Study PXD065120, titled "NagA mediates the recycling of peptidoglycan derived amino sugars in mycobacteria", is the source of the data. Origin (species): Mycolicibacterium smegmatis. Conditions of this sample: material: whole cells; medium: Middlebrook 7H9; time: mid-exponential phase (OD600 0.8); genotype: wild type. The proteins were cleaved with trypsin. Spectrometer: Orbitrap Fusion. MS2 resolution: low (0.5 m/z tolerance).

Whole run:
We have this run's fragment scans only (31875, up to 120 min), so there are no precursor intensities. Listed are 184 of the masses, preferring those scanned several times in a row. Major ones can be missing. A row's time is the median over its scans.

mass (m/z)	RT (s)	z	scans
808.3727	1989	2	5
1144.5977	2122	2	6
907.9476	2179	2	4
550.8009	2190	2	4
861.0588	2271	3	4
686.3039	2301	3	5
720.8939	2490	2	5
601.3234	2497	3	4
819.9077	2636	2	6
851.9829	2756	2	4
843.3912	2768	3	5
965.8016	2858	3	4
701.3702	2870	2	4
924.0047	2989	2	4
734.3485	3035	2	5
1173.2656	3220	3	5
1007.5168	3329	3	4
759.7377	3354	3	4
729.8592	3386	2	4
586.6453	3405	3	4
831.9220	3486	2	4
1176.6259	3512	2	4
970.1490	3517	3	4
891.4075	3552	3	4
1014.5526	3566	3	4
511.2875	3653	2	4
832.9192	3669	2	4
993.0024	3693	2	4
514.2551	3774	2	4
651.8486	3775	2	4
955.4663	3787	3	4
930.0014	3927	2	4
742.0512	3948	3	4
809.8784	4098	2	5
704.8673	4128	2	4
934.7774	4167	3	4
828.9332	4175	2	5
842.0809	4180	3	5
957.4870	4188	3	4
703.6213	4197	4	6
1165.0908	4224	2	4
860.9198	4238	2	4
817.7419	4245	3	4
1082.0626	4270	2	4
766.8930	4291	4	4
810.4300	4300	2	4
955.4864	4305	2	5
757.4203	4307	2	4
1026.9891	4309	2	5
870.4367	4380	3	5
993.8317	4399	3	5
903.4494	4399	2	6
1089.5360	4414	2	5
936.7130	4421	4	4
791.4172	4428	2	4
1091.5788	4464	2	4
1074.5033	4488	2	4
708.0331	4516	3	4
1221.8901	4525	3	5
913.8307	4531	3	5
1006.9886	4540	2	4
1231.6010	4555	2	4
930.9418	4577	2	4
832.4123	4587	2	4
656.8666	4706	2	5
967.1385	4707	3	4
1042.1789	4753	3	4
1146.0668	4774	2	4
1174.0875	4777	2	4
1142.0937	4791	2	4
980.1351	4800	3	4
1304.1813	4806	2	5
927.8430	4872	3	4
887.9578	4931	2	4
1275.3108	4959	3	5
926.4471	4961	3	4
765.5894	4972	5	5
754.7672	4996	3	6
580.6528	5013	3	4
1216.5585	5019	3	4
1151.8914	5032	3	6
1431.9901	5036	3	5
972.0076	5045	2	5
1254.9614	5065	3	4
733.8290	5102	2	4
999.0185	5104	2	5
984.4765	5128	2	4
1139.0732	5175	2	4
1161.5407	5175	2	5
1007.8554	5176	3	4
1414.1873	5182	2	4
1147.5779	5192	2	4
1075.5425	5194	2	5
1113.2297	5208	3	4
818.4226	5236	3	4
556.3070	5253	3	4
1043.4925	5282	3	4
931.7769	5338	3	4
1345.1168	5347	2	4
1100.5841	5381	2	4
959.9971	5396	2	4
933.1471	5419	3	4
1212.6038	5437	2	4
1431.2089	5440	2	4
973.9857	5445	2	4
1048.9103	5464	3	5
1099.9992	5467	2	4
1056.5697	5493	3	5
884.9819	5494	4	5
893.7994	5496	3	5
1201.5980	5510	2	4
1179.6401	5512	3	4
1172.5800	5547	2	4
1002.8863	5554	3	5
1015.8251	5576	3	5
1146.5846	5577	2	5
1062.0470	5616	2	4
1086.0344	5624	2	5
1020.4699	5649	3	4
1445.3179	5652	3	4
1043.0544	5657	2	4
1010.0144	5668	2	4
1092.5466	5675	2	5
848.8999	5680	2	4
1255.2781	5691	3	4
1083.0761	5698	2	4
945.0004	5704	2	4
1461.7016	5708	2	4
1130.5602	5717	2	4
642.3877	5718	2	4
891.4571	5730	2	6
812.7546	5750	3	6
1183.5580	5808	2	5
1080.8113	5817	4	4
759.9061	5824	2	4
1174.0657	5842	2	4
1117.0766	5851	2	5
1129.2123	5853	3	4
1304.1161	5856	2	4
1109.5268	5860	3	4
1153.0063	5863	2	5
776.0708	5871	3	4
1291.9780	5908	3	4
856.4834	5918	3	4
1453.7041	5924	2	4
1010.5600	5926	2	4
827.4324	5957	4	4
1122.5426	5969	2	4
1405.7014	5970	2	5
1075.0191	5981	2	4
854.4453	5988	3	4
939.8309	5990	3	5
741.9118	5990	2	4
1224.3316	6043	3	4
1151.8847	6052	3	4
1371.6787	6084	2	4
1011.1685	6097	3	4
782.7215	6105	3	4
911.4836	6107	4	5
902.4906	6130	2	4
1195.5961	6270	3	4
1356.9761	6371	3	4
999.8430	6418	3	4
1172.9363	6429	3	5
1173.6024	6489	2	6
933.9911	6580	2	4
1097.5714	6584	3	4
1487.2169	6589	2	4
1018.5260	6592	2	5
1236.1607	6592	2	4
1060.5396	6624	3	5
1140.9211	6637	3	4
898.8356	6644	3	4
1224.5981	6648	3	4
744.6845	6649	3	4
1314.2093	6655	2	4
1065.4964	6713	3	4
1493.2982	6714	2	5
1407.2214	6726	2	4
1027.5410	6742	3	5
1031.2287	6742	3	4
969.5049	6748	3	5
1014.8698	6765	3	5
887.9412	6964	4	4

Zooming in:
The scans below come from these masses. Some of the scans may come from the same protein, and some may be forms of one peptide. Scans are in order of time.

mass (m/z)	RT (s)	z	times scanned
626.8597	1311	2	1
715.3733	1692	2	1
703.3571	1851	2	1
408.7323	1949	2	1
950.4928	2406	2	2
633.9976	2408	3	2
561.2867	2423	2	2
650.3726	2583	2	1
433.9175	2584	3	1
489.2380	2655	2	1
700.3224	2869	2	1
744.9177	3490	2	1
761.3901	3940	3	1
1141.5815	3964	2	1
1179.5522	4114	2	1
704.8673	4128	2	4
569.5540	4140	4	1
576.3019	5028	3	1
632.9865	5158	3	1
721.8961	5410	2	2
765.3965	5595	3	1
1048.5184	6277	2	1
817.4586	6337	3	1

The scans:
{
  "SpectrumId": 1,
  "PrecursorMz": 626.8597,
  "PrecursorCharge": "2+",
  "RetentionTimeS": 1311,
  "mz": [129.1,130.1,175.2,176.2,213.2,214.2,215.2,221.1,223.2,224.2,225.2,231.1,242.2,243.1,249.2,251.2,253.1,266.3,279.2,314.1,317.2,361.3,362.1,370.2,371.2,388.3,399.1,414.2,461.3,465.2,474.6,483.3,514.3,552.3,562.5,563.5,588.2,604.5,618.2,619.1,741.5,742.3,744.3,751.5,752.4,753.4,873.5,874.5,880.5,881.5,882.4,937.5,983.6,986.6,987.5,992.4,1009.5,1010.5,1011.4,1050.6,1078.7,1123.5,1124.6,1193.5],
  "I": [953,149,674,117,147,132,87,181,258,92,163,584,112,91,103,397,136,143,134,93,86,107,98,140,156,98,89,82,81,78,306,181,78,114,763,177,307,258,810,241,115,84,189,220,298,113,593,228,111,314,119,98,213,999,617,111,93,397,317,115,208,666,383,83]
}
Annotated peaks: y1 +R 175.2, y5 604.5, y6 +H 741.5, y8 +EI 983.6, b3 +LRE 399.1, b9 1078.7, b2-NH3 253.1, a2 242.2, a3 or y6^2 371.2, parent-H2O^2 618.2
Peptide: LREIHQTSIR, probability 99%
From: Bacterial proteasome activator (bpa, A0R5Z0)

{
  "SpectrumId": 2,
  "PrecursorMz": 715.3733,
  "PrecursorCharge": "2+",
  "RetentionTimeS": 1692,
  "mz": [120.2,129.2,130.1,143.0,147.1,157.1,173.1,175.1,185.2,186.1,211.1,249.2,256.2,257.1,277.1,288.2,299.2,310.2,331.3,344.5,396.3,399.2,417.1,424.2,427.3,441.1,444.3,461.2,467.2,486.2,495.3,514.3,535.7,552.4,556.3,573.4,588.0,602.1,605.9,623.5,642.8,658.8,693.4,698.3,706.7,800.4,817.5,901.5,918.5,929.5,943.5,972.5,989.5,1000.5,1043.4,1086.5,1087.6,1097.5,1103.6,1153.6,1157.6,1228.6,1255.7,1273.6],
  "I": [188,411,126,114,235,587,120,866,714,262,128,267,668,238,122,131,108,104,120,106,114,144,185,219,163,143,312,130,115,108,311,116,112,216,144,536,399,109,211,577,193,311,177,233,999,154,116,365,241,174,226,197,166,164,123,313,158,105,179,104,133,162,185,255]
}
Annotated peaks: y1 +R 175.1, y2 +R 331.3, y3 +L 444.3, y4 +E 573.4, y6 +ED 817.5, y7 +T 918.5, y8 +A 989.5, y9 +N 1103.6, y9^2 552.4, y10^2 +A 588.0, y11^2 +A 623.5, y12^2 +A 658.8, b2 +LA 185.2, b3 +A 256.2, b12 1255.7, y3-NH3 427.3, y4-NH3 556.3, y6-NH3 800.4, y8-NH3 972.5, y9-NH3 1086.5, y10-NH3 1157.6, y11-NH3 1228.6, b5-NH3 424.2, a4 299.2, a2 or y1-H2O 157.1, y8^2 or b6-NH3 495.3, parent-H2O^2 706.7, y9-NH3 iso1 1087.6
Peptide: LAAANATEDELRR, probability 99%
From: Transcriptional regulator, GntR family protein (MSMEG_6300, A0R5T0)

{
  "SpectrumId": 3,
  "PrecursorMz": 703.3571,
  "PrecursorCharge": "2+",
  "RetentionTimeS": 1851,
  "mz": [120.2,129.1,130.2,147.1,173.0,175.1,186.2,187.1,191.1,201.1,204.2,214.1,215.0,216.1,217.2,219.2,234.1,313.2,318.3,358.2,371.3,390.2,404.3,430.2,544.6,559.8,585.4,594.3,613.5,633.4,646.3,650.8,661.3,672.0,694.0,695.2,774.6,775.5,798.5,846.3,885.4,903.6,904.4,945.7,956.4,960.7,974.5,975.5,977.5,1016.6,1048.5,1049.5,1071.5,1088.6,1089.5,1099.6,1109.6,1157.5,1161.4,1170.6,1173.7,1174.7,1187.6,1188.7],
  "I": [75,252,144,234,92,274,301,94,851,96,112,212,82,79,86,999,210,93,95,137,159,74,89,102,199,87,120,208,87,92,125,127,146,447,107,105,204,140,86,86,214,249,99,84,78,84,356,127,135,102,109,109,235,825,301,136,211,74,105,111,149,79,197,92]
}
Annotated peaks: y1 +K 147.1, y2 +G 204.2, y4 +GE 390.2, y6 +RD 661.3, y7 +L 774.6, y8 +E 903.6, y9 +A 974.5, y10 +N 1088.6, y11 +V 1187.6, y11^2 594.3, b2 +AF 219.2, b3 +V 318.3, b9 1016.6, y1-H2O 129.1, y2-H2O 186.2, y8-H2O 885.4, y9-H2O 956.4, y10-NH3 1071.5, y11-NH3 1170.6, b2-H2O 201.1, a2 191.1, a4 404.3, immonium F 120.2, y8 iso1 904.4, y9 iso1 975.5, y10 iso1 1089.5, y11 iso1 1188.7
Peptide: AFVNAELRDGEGK, probability 99%
From: Acyl-coenzyme A thioesterase THEM4 (MSMEG_0760, A0QQH8)

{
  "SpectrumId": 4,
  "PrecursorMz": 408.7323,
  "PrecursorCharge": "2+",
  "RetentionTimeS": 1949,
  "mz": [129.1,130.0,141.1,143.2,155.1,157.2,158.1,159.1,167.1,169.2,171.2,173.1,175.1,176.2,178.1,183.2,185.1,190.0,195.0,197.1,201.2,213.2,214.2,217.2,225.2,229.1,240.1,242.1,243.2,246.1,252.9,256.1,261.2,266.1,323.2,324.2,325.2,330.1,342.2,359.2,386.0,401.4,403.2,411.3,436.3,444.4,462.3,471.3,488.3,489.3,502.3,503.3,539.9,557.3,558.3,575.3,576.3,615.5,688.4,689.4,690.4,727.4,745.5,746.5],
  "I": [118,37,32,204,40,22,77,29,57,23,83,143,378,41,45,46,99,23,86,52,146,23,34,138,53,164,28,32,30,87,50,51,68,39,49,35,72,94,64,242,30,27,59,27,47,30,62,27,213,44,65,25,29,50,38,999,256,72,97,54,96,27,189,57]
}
Annotated peaks: y1 +R 175.1, y2 +A 246.1, y3 +L 359.2, y4 +E 488.3, y5 +S 575.3, y6 +L 688.4, y7 +G 745.5, b2 +AG 129.1, b3 +L 242.1, y1-NH3 158.1, y2-NH3 229.1, y3-NH3 342.2, y4-NH3 471.3, y5-H2O 557.3, y7-H2O 727.4, a3 214.2, y4 iso1 489.3, y5 iso1 576.3, y6 iso1 689.4, y7 iso1 746.5
Peptide: AGLSELAR, probability 99%
From: Polyprenyl synthetase (MSMEG_4240, A0R029)

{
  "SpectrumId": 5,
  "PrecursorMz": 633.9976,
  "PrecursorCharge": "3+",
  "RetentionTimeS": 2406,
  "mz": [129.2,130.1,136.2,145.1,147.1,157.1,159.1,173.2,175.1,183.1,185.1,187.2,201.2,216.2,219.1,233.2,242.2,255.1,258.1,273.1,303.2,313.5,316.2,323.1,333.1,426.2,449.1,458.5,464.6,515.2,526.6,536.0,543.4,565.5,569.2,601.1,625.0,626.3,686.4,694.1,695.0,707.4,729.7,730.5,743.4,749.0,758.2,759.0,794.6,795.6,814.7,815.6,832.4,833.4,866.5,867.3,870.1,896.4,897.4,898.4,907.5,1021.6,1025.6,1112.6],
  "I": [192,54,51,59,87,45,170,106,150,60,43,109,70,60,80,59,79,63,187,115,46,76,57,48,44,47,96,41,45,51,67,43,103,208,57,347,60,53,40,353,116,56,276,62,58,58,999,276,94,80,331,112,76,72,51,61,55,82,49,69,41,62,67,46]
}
Annotated peaks: y1 +R 175.1, y3 +AS 333.1, y5 +PI 543.4, y10^2 565.5, y11^2 +A 601.1, y12^2 +W 694.1, y13^2 +A 729.7, y14^2 +G 758.2, y15^2 +L 814.7, b2 +GS 145.1, b3 +Q 273.1, y1-H2O 157.1, y3-NH3 316.2, y8-H2O 896.4, b3-H2O 255.1, b5-NH3 426.2, immonium W 159.1, y8-H2O iso1 897.4
Peptide: GSQLGAWASQQSRPIASR, probability 99%
From: Pyridoxine/pyridoxamine 5'-phosphate oxidase (pdxH, A0R420)

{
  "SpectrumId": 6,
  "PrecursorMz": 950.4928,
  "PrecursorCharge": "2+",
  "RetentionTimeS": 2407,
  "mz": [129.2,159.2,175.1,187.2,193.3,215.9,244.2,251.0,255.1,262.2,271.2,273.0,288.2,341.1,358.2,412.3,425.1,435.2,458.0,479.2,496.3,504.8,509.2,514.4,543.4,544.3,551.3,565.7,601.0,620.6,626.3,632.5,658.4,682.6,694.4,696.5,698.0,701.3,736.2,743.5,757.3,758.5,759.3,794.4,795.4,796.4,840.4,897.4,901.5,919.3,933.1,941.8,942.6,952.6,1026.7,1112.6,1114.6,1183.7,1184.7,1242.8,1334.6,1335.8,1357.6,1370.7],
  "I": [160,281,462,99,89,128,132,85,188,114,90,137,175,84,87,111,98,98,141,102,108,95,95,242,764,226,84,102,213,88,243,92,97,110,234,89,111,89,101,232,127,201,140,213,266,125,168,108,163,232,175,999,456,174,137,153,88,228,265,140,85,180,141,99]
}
Same neutral mass as scan 5, at another charge and at about the same time. Shared peaks include that scan's b3, y1, y5 and y11^2.
Annotated peaks: y1 +R 175.1, y2 +S 262.2, y5 +PIA 543.4, y11^2 601.0, b3 +GSQ 273.0, b6 +LGA 514.4, b11 1114.6, b13 +SR 1357.6, y2-H2O 244.2, y8-NH3 897.4, y10-NH3 1112.6, b3-H2O 255.1, b5-H2O 425.1, b6-H2O 496.3, b9-H2O 840.4, a4 358.2, a8 743.5, y11-NH3 or b12-H2O 1183.7, parent-H2O^2 941.8, immonium W 159.2, y5 iso1 544.3
Peptide: GSQLGAWASQQSRPIASR, probability 90%
From: Pyridoxine/pyridoxamine 5'-phosphate oxidase (pdxH, A0R420)

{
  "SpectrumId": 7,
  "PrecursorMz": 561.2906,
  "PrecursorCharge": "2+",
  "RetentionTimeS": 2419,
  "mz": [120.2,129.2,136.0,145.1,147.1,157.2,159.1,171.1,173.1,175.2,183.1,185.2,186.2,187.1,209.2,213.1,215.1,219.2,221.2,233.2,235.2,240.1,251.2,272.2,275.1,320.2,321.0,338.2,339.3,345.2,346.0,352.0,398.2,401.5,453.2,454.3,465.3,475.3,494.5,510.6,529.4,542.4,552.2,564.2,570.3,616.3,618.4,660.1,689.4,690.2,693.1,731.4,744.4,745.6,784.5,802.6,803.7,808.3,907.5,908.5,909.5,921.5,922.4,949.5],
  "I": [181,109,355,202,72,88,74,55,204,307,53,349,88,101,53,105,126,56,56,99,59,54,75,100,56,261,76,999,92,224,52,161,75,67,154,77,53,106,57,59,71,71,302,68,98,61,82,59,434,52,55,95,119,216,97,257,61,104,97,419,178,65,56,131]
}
Annotated peaks: y1 +R 175.2, y2 +Y 338.2, y3 +D 453.2, y5 +HV 689.4, y5^2 345.2, y6 +L 802.6, y7 +F 949.5, y7^2 475.3, b2 +TA 173.1, b3 +F 320.2, b5 +LH 570.3, b7 +VD 784.5, y1-H2O 157.2, a2 145.1, a5 542.4, immonium F 120.2, immonium Y 136.0, y5 iso1 690.2, y6 iso1 803.7
Peptide: TAFLHVDYR, probability 99%
From: Acyl-coenzyme A thioesterase THEM4 (MSMEG_0760, A0QQH8)

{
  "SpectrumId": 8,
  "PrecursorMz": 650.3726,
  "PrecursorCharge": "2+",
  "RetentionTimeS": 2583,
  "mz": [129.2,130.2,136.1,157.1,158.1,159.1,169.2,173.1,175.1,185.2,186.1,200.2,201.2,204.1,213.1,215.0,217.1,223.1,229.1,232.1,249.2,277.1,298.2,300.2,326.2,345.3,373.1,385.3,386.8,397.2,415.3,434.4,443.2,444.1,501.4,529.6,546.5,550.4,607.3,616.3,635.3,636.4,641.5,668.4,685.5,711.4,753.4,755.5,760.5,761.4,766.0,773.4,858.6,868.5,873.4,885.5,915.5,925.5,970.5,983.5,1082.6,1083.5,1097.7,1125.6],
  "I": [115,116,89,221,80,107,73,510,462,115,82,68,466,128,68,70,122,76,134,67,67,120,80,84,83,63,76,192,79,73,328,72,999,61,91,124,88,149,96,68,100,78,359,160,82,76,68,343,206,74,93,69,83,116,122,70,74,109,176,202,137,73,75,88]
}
Annotated peaks: y1 +R 175.1, y3 +PL 385.3, y6 +GSR 685.5, y7^2 +S 386.8, y8 +L 885.5, y8^2 443.2, y10^2 +VD 550.4, b2 +SL 201.2, b3 +V 300.2, b4 +D 415.3, b9 915.5, b11 +PL 1125.6, y1-H2O 157.1, y6-NH3 668.4, y7-NH3 755.5, y8-NH3 868.5, y8-H2O^2 434.4, y9-NH3 983.5, y10-NH3 1082.6, b4-H2O 397.2, a2 173.1, a11 1097.7, parent-H2O^2 641.5, y10-NH3 iso1 1083.5
Peptide: SLVDLSGSRPLR, probability 99%
From: Phosphomannomutase/phosphoglucomutase (MSMEG_1834, A0QTG6)

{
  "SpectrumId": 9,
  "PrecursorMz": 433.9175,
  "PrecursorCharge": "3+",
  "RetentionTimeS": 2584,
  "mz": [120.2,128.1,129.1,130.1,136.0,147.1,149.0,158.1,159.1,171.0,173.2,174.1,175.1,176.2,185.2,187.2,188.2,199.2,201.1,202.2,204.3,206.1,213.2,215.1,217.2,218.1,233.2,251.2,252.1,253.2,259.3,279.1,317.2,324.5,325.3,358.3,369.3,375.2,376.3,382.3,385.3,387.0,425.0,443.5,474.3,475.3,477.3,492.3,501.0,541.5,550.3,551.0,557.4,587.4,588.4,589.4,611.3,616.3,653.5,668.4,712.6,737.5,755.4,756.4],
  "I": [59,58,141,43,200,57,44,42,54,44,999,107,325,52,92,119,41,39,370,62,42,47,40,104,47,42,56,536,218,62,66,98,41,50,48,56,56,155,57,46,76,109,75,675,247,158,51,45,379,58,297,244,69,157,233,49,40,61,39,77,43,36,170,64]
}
Same neutral mass as scan 8, at another charge and at about the same time. The peaks in common include scan 8's b2, y1, y3, y7^2, y8^2 and y10^2.
Annotated peaks: y1 +R 175.1, y3 +PL 385.3, y7^2 387.0, y8^2 +L 443.5, y9^2 +D 501.0, y10^2 +V 550.3, b2 +SL 201.1, y7-NH3 755.4, a2 173.2, y7-NH3 iso1 756.4
Peptide: SLVDLSGSRPLR, probability 99%
From: Phosphomannomutase/phosphoglucomutase (MSMEG_1834, A0QTG6)

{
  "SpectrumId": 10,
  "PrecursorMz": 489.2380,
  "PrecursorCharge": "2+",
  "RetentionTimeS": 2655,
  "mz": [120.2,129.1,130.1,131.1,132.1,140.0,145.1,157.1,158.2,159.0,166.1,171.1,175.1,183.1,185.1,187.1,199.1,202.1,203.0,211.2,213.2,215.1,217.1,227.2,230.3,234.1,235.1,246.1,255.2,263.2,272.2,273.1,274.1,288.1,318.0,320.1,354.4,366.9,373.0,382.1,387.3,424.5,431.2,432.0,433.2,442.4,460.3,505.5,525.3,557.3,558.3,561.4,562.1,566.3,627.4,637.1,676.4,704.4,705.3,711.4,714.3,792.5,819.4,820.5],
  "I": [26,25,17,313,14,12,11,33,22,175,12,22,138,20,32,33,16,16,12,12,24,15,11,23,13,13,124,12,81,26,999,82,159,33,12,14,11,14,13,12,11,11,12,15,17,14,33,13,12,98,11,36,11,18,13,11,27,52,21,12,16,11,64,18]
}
Annotated peaks: y1 +R 175.1, y2 +P 272.2, y5 +GLD 557.3, y6 +F 704.4, y7 +D 819.4, b2 +SA 159.0, b3 +D 274.1, y1-H2O 157.1, y2-NH3 255.2, b5-H2O 460.3, a2 131.1, y5 iso1 558.3, y6 iso1 705.3, y7 iso1 820.5
Peptide: SADFGLDPR, probability 99%
From: Acyl-coenzyme A thioesterase THEM4 (MSMEG_0760, A0QQH8)

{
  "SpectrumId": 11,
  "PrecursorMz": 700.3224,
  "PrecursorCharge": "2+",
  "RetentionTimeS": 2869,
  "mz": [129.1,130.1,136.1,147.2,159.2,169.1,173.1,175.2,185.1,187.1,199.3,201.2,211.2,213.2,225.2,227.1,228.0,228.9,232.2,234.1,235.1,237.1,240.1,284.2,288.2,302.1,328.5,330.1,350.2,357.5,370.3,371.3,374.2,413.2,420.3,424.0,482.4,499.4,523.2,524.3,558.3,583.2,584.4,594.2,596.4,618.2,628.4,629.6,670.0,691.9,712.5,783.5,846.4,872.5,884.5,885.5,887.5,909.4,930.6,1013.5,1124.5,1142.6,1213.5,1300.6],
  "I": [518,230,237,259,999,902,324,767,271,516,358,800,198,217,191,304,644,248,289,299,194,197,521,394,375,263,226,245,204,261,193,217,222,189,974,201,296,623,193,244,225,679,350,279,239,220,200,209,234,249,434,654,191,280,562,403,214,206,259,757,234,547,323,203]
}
Annotated peaks: y1 +K 147.2, y2 +S 234.1, y3 +W 420.3, y4 +Y 583.2, y5 +E 712.5, y6 +A 783.5, y7 +T 884.5, y8 +E 1013.5, y9 +E 1142.6, y10 +A 1213.5, y11 +S 1300.6, b2 +VS 187.1, y1-H2O 129.1, y9-H2O 1124.5, b2-H2O 169.1, immonium Y 136.1, y4 iso1 584.4, y7 iso1 885.5
Peptide: VSAEETAEYWSK, probability 99%
From: Pyridoxine/pyridoxamine 5'-phosphate oxidase (pdxH, A0R420)

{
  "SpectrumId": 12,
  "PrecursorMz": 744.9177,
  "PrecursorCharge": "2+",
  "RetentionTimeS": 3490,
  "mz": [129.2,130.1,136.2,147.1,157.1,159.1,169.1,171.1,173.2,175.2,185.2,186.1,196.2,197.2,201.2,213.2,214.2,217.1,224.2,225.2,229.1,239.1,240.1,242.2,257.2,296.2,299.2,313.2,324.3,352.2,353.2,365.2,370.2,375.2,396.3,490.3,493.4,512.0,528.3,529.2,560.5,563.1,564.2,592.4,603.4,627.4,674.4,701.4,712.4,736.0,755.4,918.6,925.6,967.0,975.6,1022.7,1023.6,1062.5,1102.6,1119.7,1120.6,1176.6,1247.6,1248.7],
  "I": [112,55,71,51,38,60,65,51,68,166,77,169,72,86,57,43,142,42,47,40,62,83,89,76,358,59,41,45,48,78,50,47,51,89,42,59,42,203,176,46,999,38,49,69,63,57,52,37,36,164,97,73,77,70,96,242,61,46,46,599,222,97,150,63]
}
Annotated peaks: y1 +R 175.2, y5 528.3, y6 +V 627.4, y7 +Q 755.4, y9 +GI 925.6, y10 +P 1022.7, y10^2 512.0, y11 +P 1119.7, y11^2 560.5, b2 +QG 186.1, b3 +A 257.2, b4 +L 370.2, b6 +PP 564.2, y1-H2O 157.1, y11-NH3 1102.6, b2-NH3 169.1, b3-H2O 239.1, b3-NH3 240.1, b4-H2O 352.2, b7-H2O 603.4, a3 229.1, parent-H2O^2 736.0, y5 iso1 529.2, y10 iso1 1023.6, y11 iso1 1120.6
Peptide: QGALPPGIQVPGAQR, probability 99%
From: Bacterial proteasome activator (bpa, A0R5Z0)

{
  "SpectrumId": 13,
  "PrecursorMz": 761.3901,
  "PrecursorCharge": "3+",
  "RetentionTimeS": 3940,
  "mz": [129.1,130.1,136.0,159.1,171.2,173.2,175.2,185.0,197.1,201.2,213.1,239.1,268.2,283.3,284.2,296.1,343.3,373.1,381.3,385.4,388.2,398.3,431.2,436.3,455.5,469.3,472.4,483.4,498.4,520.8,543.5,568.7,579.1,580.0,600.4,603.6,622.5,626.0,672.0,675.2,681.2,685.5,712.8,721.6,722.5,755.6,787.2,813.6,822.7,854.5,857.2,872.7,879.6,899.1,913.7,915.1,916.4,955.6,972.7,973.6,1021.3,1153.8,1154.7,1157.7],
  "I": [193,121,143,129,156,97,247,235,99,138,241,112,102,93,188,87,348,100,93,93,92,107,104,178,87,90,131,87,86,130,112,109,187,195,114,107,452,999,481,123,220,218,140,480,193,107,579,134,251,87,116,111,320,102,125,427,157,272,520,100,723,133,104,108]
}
Annotated peaks: y1 +R 175.2, y4 +PVT 472.4, y6 +GR 685.5, y6^2 343.3, y10^2 543.5, y12^2 +GT 622.5, y13^2 +V 672.0, y14^2 +V 721.6, y15^2 +M 787.2, y16^2 +A 822.7, y17^2 +N 879.6, y18^2 +A 915.1, y19^2 +D 972.7, y20^2 +P 1021.3, y20^3 681.2, b2 +AG 129.1, y8-NH3 854.5, b5-H2O or y8^2 436.3, parent-H2O^3 755.6
Peptide: AGLPDANAMVVGTVDADGRPVTR, probability 99%
From: Pyridoxine/pyridoxamine 5'-phosphate oxidase (pdxH, A0R420)

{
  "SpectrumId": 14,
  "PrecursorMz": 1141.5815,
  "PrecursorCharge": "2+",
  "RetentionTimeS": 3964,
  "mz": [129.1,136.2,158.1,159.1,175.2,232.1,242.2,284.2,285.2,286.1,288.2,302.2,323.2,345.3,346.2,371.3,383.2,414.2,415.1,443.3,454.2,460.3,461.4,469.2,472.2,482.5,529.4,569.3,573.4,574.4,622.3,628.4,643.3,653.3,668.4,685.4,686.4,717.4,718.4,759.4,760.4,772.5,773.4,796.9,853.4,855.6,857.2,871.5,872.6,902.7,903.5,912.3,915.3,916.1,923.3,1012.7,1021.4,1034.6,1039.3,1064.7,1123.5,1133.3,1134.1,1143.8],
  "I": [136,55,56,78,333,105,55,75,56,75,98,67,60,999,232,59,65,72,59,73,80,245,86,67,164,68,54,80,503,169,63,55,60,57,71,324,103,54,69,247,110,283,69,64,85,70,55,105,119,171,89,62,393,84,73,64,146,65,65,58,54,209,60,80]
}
Same neutral mass as scan 13, at another charge and at about the same time. Shared peaks include scan 13's b2, y1, y4, y6 and y18^2.
Annotated peaks: y1 +R 175.2, y4 +PVT 472.2, y5 +R 628.4, y6 +G 685.4, y8 +AD 871.5, y18^2 915.3, b2 +AG 129.1, b3 +L 242.2, b5 +PD 454.2, y1-NH3 158.1, y6-NH3 668.4, y8-H2O 853.4, b7-NH3 622.3, y20^2 or b11-H2O 1021.4, y6 iso1 686.4
Peptide: AGLPDANAMVVGTVDADGRPVTR, probability 90%
From: Pyridoxine/pyridoxamine 5'-phosphate oxidase (pdxH, A0R420)

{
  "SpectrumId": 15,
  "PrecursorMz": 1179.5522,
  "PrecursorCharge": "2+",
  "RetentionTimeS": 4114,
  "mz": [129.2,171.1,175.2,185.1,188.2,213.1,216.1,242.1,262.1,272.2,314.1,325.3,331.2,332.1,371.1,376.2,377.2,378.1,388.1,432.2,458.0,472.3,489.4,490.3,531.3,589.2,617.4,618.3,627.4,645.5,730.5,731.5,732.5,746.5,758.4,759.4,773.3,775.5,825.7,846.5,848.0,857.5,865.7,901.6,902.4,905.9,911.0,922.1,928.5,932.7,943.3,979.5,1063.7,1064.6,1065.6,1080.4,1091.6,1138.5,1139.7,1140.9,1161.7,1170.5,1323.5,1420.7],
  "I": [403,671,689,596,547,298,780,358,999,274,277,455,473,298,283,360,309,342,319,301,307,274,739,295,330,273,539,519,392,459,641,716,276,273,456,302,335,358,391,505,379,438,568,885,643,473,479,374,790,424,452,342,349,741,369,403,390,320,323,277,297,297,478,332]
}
Annotated peaks: y1 +R 175.2, y7 943.3, y8 +H 1080.4, y11 +GGE 1323.5, y16^2 922.1, b2 +AL 185.1, b6 617.4, b8 +SA 775.5, a6 589.2, parent-H2O^2 1170.5
Peptide: ALMAETSAIFGGEHSAHYYFR, probability 90%
From: Phosphomannomutase/phosphoglucomutase (MSMEG_1834, A0QTG6)

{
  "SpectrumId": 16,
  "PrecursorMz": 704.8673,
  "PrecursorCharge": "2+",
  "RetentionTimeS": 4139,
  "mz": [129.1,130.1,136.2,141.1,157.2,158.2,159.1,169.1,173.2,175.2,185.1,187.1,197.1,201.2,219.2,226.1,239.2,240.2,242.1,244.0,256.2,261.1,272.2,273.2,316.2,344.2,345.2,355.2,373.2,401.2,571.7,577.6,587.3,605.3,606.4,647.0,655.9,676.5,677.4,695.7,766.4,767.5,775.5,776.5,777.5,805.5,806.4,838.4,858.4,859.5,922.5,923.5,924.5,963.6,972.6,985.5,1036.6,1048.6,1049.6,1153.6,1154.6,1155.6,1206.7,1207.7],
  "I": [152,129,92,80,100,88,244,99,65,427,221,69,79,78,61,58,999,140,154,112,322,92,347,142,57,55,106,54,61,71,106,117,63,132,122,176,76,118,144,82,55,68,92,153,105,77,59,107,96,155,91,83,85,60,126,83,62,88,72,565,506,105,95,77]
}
Annotated peaks: y1 +R 175.2, y5 767.5, y6 +A 838.4, y7 +F 985.5, y9 +PA 1153.6, y9^2 577.6, b2 +VR 256.2, b7 805.5, b9 +WG 1048.6, y1-H2O 157.2, y2-NH3 344.2, y3-NH3 401.2, y4-NH3 587.3, b2-NH3 239.2, a8 963.6, a10 1206.7, parent-H2O^2 695.7, immonium Y 136.2, immonium W 159.1, b9 iso1 1049.6, y9 iso1 1154.6
Peptide: VRPAFAYWGWR, probability 99%
From: Polyprenyl synthetase (MSMEG_4240, A0R029)

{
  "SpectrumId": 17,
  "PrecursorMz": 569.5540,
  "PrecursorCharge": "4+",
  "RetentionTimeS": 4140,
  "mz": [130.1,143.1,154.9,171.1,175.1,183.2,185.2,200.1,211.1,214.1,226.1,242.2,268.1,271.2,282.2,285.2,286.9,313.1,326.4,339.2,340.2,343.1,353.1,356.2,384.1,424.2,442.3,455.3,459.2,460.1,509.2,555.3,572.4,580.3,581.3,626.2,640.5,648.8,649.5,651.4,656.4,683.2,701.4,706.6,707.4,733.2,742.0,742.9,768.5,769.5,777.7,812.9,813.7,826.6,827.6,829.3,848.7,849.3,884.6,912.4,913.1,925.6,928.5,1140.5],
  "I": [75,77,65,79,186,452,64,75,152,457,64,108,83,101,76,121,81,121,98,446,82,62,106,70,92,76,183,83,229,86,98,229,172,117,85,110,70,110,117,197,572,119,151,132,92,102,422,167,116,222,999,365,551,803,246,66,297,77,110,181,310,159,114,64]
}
Annotated peaks: y1 +R 175.1, y3 +FH 459.2, y4 +L 572.4, y4^2 286.9, y5 +E 701.4, y6 +Q 829.3, y7 +V 928.5, y9 +PD 1140.5, y10^2 +R 648.8, y11^2 +D 706.6, y12^2 +A 742.0, y13^2 +A 777.7, y14^2 +A 812.9, y15^2 +A 848.7, y17^2 +GA 912.4, b2 +PL 211.1, b3 +Q 339.2, b5 +LG 509.2, b6 +A 580.3, b7 +A 651.4, y3-NH3 442.3, y4-NH3 555.3, y13-H2O^2 768.5, a2 183.2, y3 iso1 460.1
Peptide: PLQLGAAAAADRPDVQELFHR, probability 99%
From: Polyprenyl synthetase (MSMEG_4240, A0R029)

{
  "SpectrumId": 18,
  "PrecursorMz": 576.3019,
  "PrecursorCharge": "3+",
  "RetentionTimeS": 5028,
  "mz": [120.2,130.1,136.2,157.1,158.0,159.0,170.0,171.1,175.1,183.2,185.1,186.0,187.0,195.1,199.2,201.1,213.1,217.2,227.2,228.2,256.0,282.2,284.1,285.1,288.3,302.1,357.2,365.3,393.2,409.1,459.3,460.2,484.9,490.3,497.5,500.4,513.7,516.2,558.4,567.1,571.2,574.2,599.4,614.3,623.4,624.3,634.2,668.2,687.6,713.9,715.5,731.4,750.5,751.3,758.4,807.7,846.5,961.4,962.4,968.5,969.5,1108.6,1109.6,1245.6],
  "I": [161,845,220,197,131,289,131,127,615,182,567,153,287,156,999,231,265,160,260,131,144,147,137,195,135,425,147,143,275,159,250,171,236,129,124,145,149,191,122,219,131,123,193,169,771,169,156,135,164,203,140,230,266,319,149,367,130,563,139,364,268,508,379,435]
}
Annotated peaks: y1 +R 175.1, y3 +WE 490.3, y5 +LQ 731.4, y6 +D 846.5, y7 +D 961.4, y8 +F 1108.6, y9 +H 1245.6, y9^2 623.4, y11^2 +AI 715.5, y12^2 +A 751.3, y13^2 +L 807.7, b2 +IL 227.2, b4^2 +AA 185.1, y9-H2O^2 614.3, a2 199.2, immonium F 120.2, immonium W 159.0, y7 iso1 962.4
Peptide: ILAAIHFDDLQWER, probability 99%
From: Short-chain dehydrogenase/reductase SDR (MSMEI_0857, I7FX58)

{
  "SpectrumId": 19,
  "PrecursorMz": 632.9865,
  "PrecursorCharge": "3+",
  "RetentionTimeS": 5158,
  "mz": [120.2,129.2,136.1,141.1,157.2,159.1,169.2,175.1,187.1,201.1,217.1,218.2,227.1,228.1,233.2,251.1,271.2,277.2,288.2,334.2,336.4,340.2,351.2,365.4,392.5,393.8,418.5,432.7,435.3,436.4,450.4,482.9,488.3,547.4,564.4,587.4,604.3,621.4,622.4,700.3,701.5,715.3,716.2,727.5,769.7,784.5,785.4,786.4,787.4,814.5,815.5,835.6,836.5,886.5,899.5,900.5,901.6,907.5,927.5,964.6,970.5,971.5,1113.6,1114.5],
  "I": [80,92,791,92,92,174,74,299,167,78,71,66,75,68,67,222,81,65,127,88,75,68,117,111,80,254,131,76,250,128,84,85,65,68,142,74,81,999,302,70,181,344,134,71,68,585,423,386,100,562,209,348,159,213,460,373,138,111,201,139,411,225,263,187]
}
Annotated peaks: y1 +R 175.1, y2 +L 288.2, y3 +F 435.3, y4 +E 564.4, y5 +G 621.4, y6 +Y 784.5, y7 +D 899.5, y7^2 450.4, y8 +A 970.5, y12^2 727.5, y14^2 +TD 835.6, b7 715.3, b8 +V 814.5, b9 +L 927.5, b11 +AD 1113.6, y1-H2O 157.2, y2-NH3 271.2, y5-NH3 604.3, immonium F 120.2, immonium Y 136.1, y5 iso1 622.4, b7 iso1 716.2, b8 iso1 815.5, y8 iso1 971.5, b11 iso1 1114.5
Peptide: GGITDRDVLADYGEFLR, probability 99%
From: Phosphomannomutase/phosphoglucomutase (MSMEG_1834, A0QTG6)

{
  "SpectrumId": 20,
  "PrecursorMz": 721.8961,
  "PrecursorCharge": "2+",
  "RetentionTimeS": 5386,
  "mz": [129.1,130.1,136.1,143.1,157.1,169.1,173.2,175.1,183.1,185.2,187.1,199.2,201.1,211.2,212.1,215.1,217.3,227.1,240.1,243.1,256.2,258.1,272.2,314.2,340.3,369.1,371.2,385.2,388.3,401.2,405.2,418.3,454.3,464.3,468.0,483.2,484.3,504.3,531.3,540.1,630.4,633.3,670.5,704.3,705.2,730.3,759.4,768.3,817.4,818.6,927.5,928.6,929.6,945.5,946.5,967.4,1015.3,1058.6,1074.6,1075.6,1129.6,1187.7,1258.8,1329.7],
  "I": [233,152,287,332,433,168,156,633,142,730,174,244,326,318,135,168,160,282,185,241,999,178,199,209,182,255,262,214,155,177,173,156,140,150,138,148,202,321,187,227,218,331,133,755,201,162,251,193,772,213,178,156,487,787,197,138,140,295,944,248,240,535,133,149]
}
Annotated peaks: y1 +R 175.1, y3 +TE 405.2, y4 +V 504.3, y5 +E 633.3, y6 +A 704.3, y7 +L 817.4, y8 +Q 945.5, y9 +E 1074.6, y10 +L 1187.7, b2 +AA 143.1, b3 +L 256.2, y1-H2O 157.1, y3-NH3 388.3, y6 iso1 705.2, y7 iso1 818.6, y8 iso1 946.5, y9 iso1 1075.6
Peptide: AALLEQLAEVTER, probability 99%
From: Pyridoxine/pyridoxamine 5'-phosphate oxidase (pdxH, A0R420)

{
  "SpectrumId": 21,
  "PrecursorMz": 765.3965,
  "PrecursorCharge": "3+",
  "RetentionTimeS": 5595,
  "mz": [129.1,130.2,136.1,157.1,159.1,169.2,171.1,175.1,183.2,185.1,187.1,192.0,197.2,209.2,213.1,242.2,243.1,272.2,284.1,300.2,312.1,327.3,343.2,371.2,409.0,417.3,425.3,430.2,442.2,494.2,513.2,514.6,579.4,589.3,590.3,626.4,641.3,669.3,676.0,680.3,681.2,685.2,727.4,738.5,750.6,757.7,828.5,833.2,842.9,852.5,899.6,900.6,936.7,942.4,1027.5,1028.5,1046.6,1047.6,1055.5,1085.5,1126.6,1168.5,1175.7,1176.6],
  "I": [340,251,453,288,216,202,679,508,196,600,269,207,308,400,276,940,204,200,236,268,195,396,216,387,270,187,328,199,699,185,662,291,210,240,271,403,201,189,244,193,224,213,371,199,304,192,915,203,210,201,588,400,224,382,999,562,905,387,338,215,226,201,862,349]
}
Annotated peaks: y1 +R 175.1, y4 +ATF 494.2, y5 +W 680.3, y8 +PIH 1027.5, y8^2 514.6, y9 +V 1126.6, b2 +AH 209.2, b6 669.3, b9 +ESG 942.4, b10 +L 1055.5, b11 +L 1168.5, b17^2 936.7, y1-H2O 157.1, a6 641.3, immonium W 159.1, y8 iso1 1028.5
Peptide: AHLDMTESGLLVPIHWATFR, probability 99%
From: Zn-dependent hydrolase of the beta-lactamase fold-like protein (MSMEI_5488, I7FSV3)

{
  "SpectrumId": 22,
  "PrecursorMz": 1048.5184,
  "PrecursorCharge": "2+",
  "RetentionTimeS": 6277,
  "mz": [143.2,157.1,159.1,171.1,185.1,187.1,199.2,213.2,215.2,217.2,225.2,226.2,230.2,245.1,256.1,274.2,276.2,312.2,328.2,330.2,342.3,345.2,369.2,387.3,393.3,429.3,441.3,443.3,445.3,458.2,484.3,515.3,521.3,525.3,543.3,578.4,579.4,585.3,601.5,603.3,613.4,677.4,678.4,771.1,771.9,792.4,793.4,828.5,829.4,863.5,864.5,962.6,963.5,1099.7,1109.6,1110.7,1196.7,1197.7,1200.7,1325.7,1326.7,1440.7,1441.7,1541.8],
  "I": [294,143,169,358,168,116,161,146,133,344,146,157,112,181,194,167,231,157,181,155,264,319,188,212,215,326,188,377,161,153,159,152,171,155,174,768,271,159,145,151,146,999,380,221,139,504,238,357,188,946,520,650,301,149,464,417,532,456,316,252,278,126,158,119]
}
Annotated peaks: y3 +FAR 393.3, y5 +GA 521.3, y6 +G 578.4, y7 +V 677.4, y8 +D 792.4, y9 +A 863.5, y10 +V 962.6, y11 +F 1109.6, y12 +S 1196.7, y13 +E 1325.7, y14 +D 1440.7, b2 +GL 171.1, b6 543.3, y1-H2O 157.1, b6-H2O 525.3, a2 143.2, a6 515.3, y6 iso1 579.4, y7 iso1 678.4, y8 iso1 793.4, y9 iso1 864.5, y10 iso1 963.5, y12 iso1 1197.7
Peptide: GLVGSELDESFVADVGGAFAR, probability 99%
From: Phosphomannomutase/phosphoglucomutase (MSMEG_1834, A0QTG6)

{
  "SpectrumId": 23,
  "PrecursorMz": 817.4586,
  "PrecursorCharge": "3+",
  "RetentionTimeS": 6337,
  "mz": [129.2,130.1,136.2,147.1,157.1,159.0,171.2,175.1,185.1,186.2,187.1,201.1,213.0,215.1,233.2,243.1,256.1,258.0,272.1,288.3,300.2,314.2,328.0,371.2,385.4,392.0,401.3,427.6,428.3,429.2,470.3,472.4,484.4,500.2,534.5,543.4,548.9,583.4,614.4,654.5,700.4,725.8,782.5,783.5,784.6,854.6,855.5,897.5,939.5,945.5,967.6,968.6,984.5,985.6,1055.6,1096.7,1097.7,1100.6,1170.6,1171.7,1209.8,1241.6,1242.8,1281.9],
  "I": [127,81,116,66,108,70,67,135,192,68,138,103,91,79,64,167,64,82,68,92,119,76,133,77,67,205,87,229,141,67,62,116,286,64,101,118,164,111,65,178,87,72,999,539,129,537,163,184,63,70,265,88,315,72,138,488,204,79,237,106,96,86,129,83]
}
Annotated peaks: y1 +R 175.1, y2 +L 288.3, y3 +L 401.3, y3^2 201.1, y4 +A 472.4, y5 +A 543.4, y5^2 272.1, y6 +A 614.4, y8 +PA 782.5, y9 +D 897.5, y10 +S 984.5, y11 +A 1055.6, y12 +D 1170.6, y13 +A 1241.6, b2 +RT 258.0, b4 +VL 470.3, b5 +L 583.4, b6 +A 654.5, b6^2 328.0, b8 +EA 854.6, b9 +L 967.6, b9^2 484.4, b10 +E 1096.7, b10^2 548.9, b11 +L 1209.8, y1-H2O 157.1, b19-H2O^2 945.5, a1 129.2, a9 939.5, b8 iso1 855.5, b9 iso1 968.6, y10 iso1 985.6, b10 iso1 1097.7, y12 iso1 1171.7
Peptide: RTVLLAEALELADASDPAAAALLR, probability 99%
From: Polyprenyl synthetase (MSMEG_4240, A0R029)

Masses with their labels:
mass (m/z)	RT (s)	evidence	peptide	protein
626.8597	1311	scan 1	LREIHQTSIR	bpa
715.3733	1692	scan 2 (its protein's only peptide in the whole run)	LAAANATEDELRR	Transcriptional regulator, GntR family protein (A0R5T0) (rests on one peptide)
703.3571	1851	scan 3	AFVNAELRDGEGK	Acyl-coenzyme A thioesterase THEM4 (A0QQH8)
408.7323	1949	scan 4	AGLSELAR	Polyprenyl synthetase (A0R029)
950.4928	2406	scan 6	GSQLGAWASQQSRPIASR	pdxH
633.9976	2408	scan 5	GSQLGAWASQQSRPIASR	pdxH
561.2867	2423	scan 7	TAFLHVDYR	Acyl-coenzyme A thioesterase THEM4 (A0QQH8)
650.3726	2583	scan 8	SLVDLSGSRPLR	Phosphomannomutase/phosphoglucomutase (A0QTG6)
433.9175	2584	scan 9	SLVDLSGSRPLR	Phosphomannomutase/phosphoglucomutase (A0QTG6)
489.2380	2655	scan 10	SADFGLDPR	Acyl-coenzyme A thioesterase THEM4 (A0QQH8)
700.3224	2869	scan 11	VSAEETAEYWSK	pdxH
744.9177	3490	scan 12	QGALPPGIQVPGAQR	bpa
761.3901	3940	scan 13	AGLPDANAMVVGTVDADGRPVTR	pdxH
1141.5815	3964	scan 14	AGLPDANAMVVGTVDADGRPVTR	pdxH
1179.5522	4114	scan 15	ALMAETSAIFGGEHSAHYYFR	Phosphomannomutase/phosphoglucomutase (A0QTG6)
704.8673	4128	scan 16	VRPAFAYWGWR	Polyprenyl synthetase (A0R029)
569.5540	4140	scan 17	PLQLGAAAAADRPDVQELFHR	Polyprenyl synthetase (A0R029)
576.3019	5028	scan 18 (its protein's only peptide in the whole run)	ILAAIHFDDLQWER	Short-chain dehydrogenase/reductase SDR (I7FX58) (rests on one peptide)
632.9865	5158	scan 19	GGITDRDVLADYGEFLR	Phosphomannomutase/phosphoglucomutase (A0QTG6)
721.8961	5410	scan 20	AALLEQLAEVTER	pdxH
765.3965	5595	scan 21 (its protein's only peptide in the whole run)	AHLDMTESGLLVPIHWATFR	Zn-dependent hydrolase of the beta-lactamase fold-like protein (I7FSV3) (rests on one peptide)
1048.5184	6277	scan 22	GLVGSELDESFVADVGGAFAR	Phosphomannomutase/phosphoglucomutase (A0QTG6)
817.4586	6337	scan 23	RTVLLAEALELADASDPAAAALLR	Polyprenyl synthetase (A0R029)

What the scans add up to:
- Scans 1 and 12: 2 peptides of Bacterial proteasome activator (bpa, A0R5Z0). These scans cover residues 70-79 and 149-163 of its 175 residues.
- Scans 3, 7 and 10: 3 peptides of Acyl-coenzyme A thioesterase THEM4 (MSMEG_0760, A0QQH8). These scans cover residues 2-10, 156-164 and 187-199 of its 216 residues.
- Scans 4, 16, 17 and 23: 4 peptides of Polyprenyl synthetase (MSMEG_4240, A0R029). These scans cover residues 55-65, 213-233, 271-294 and 348-355 of its 362 residues.
- Scans 5, 6, 11, 13, 14 and 20: 4 peptides of Pyridoxine/pyridoxamine 5'-phosphate oxidase (pdxH, A0R420). These scans cover residues 60-82, 136-147 and 151-181 of its 230 residues.
- Scans 8, 9, 15, 19 and 22: 4 peptides of Phosphomannomutase/phosphoglucomutase (MSMEG_1834, A0QTG6). These scans cover residues 19-39, 149-177 and 317-337 of its 472 residues.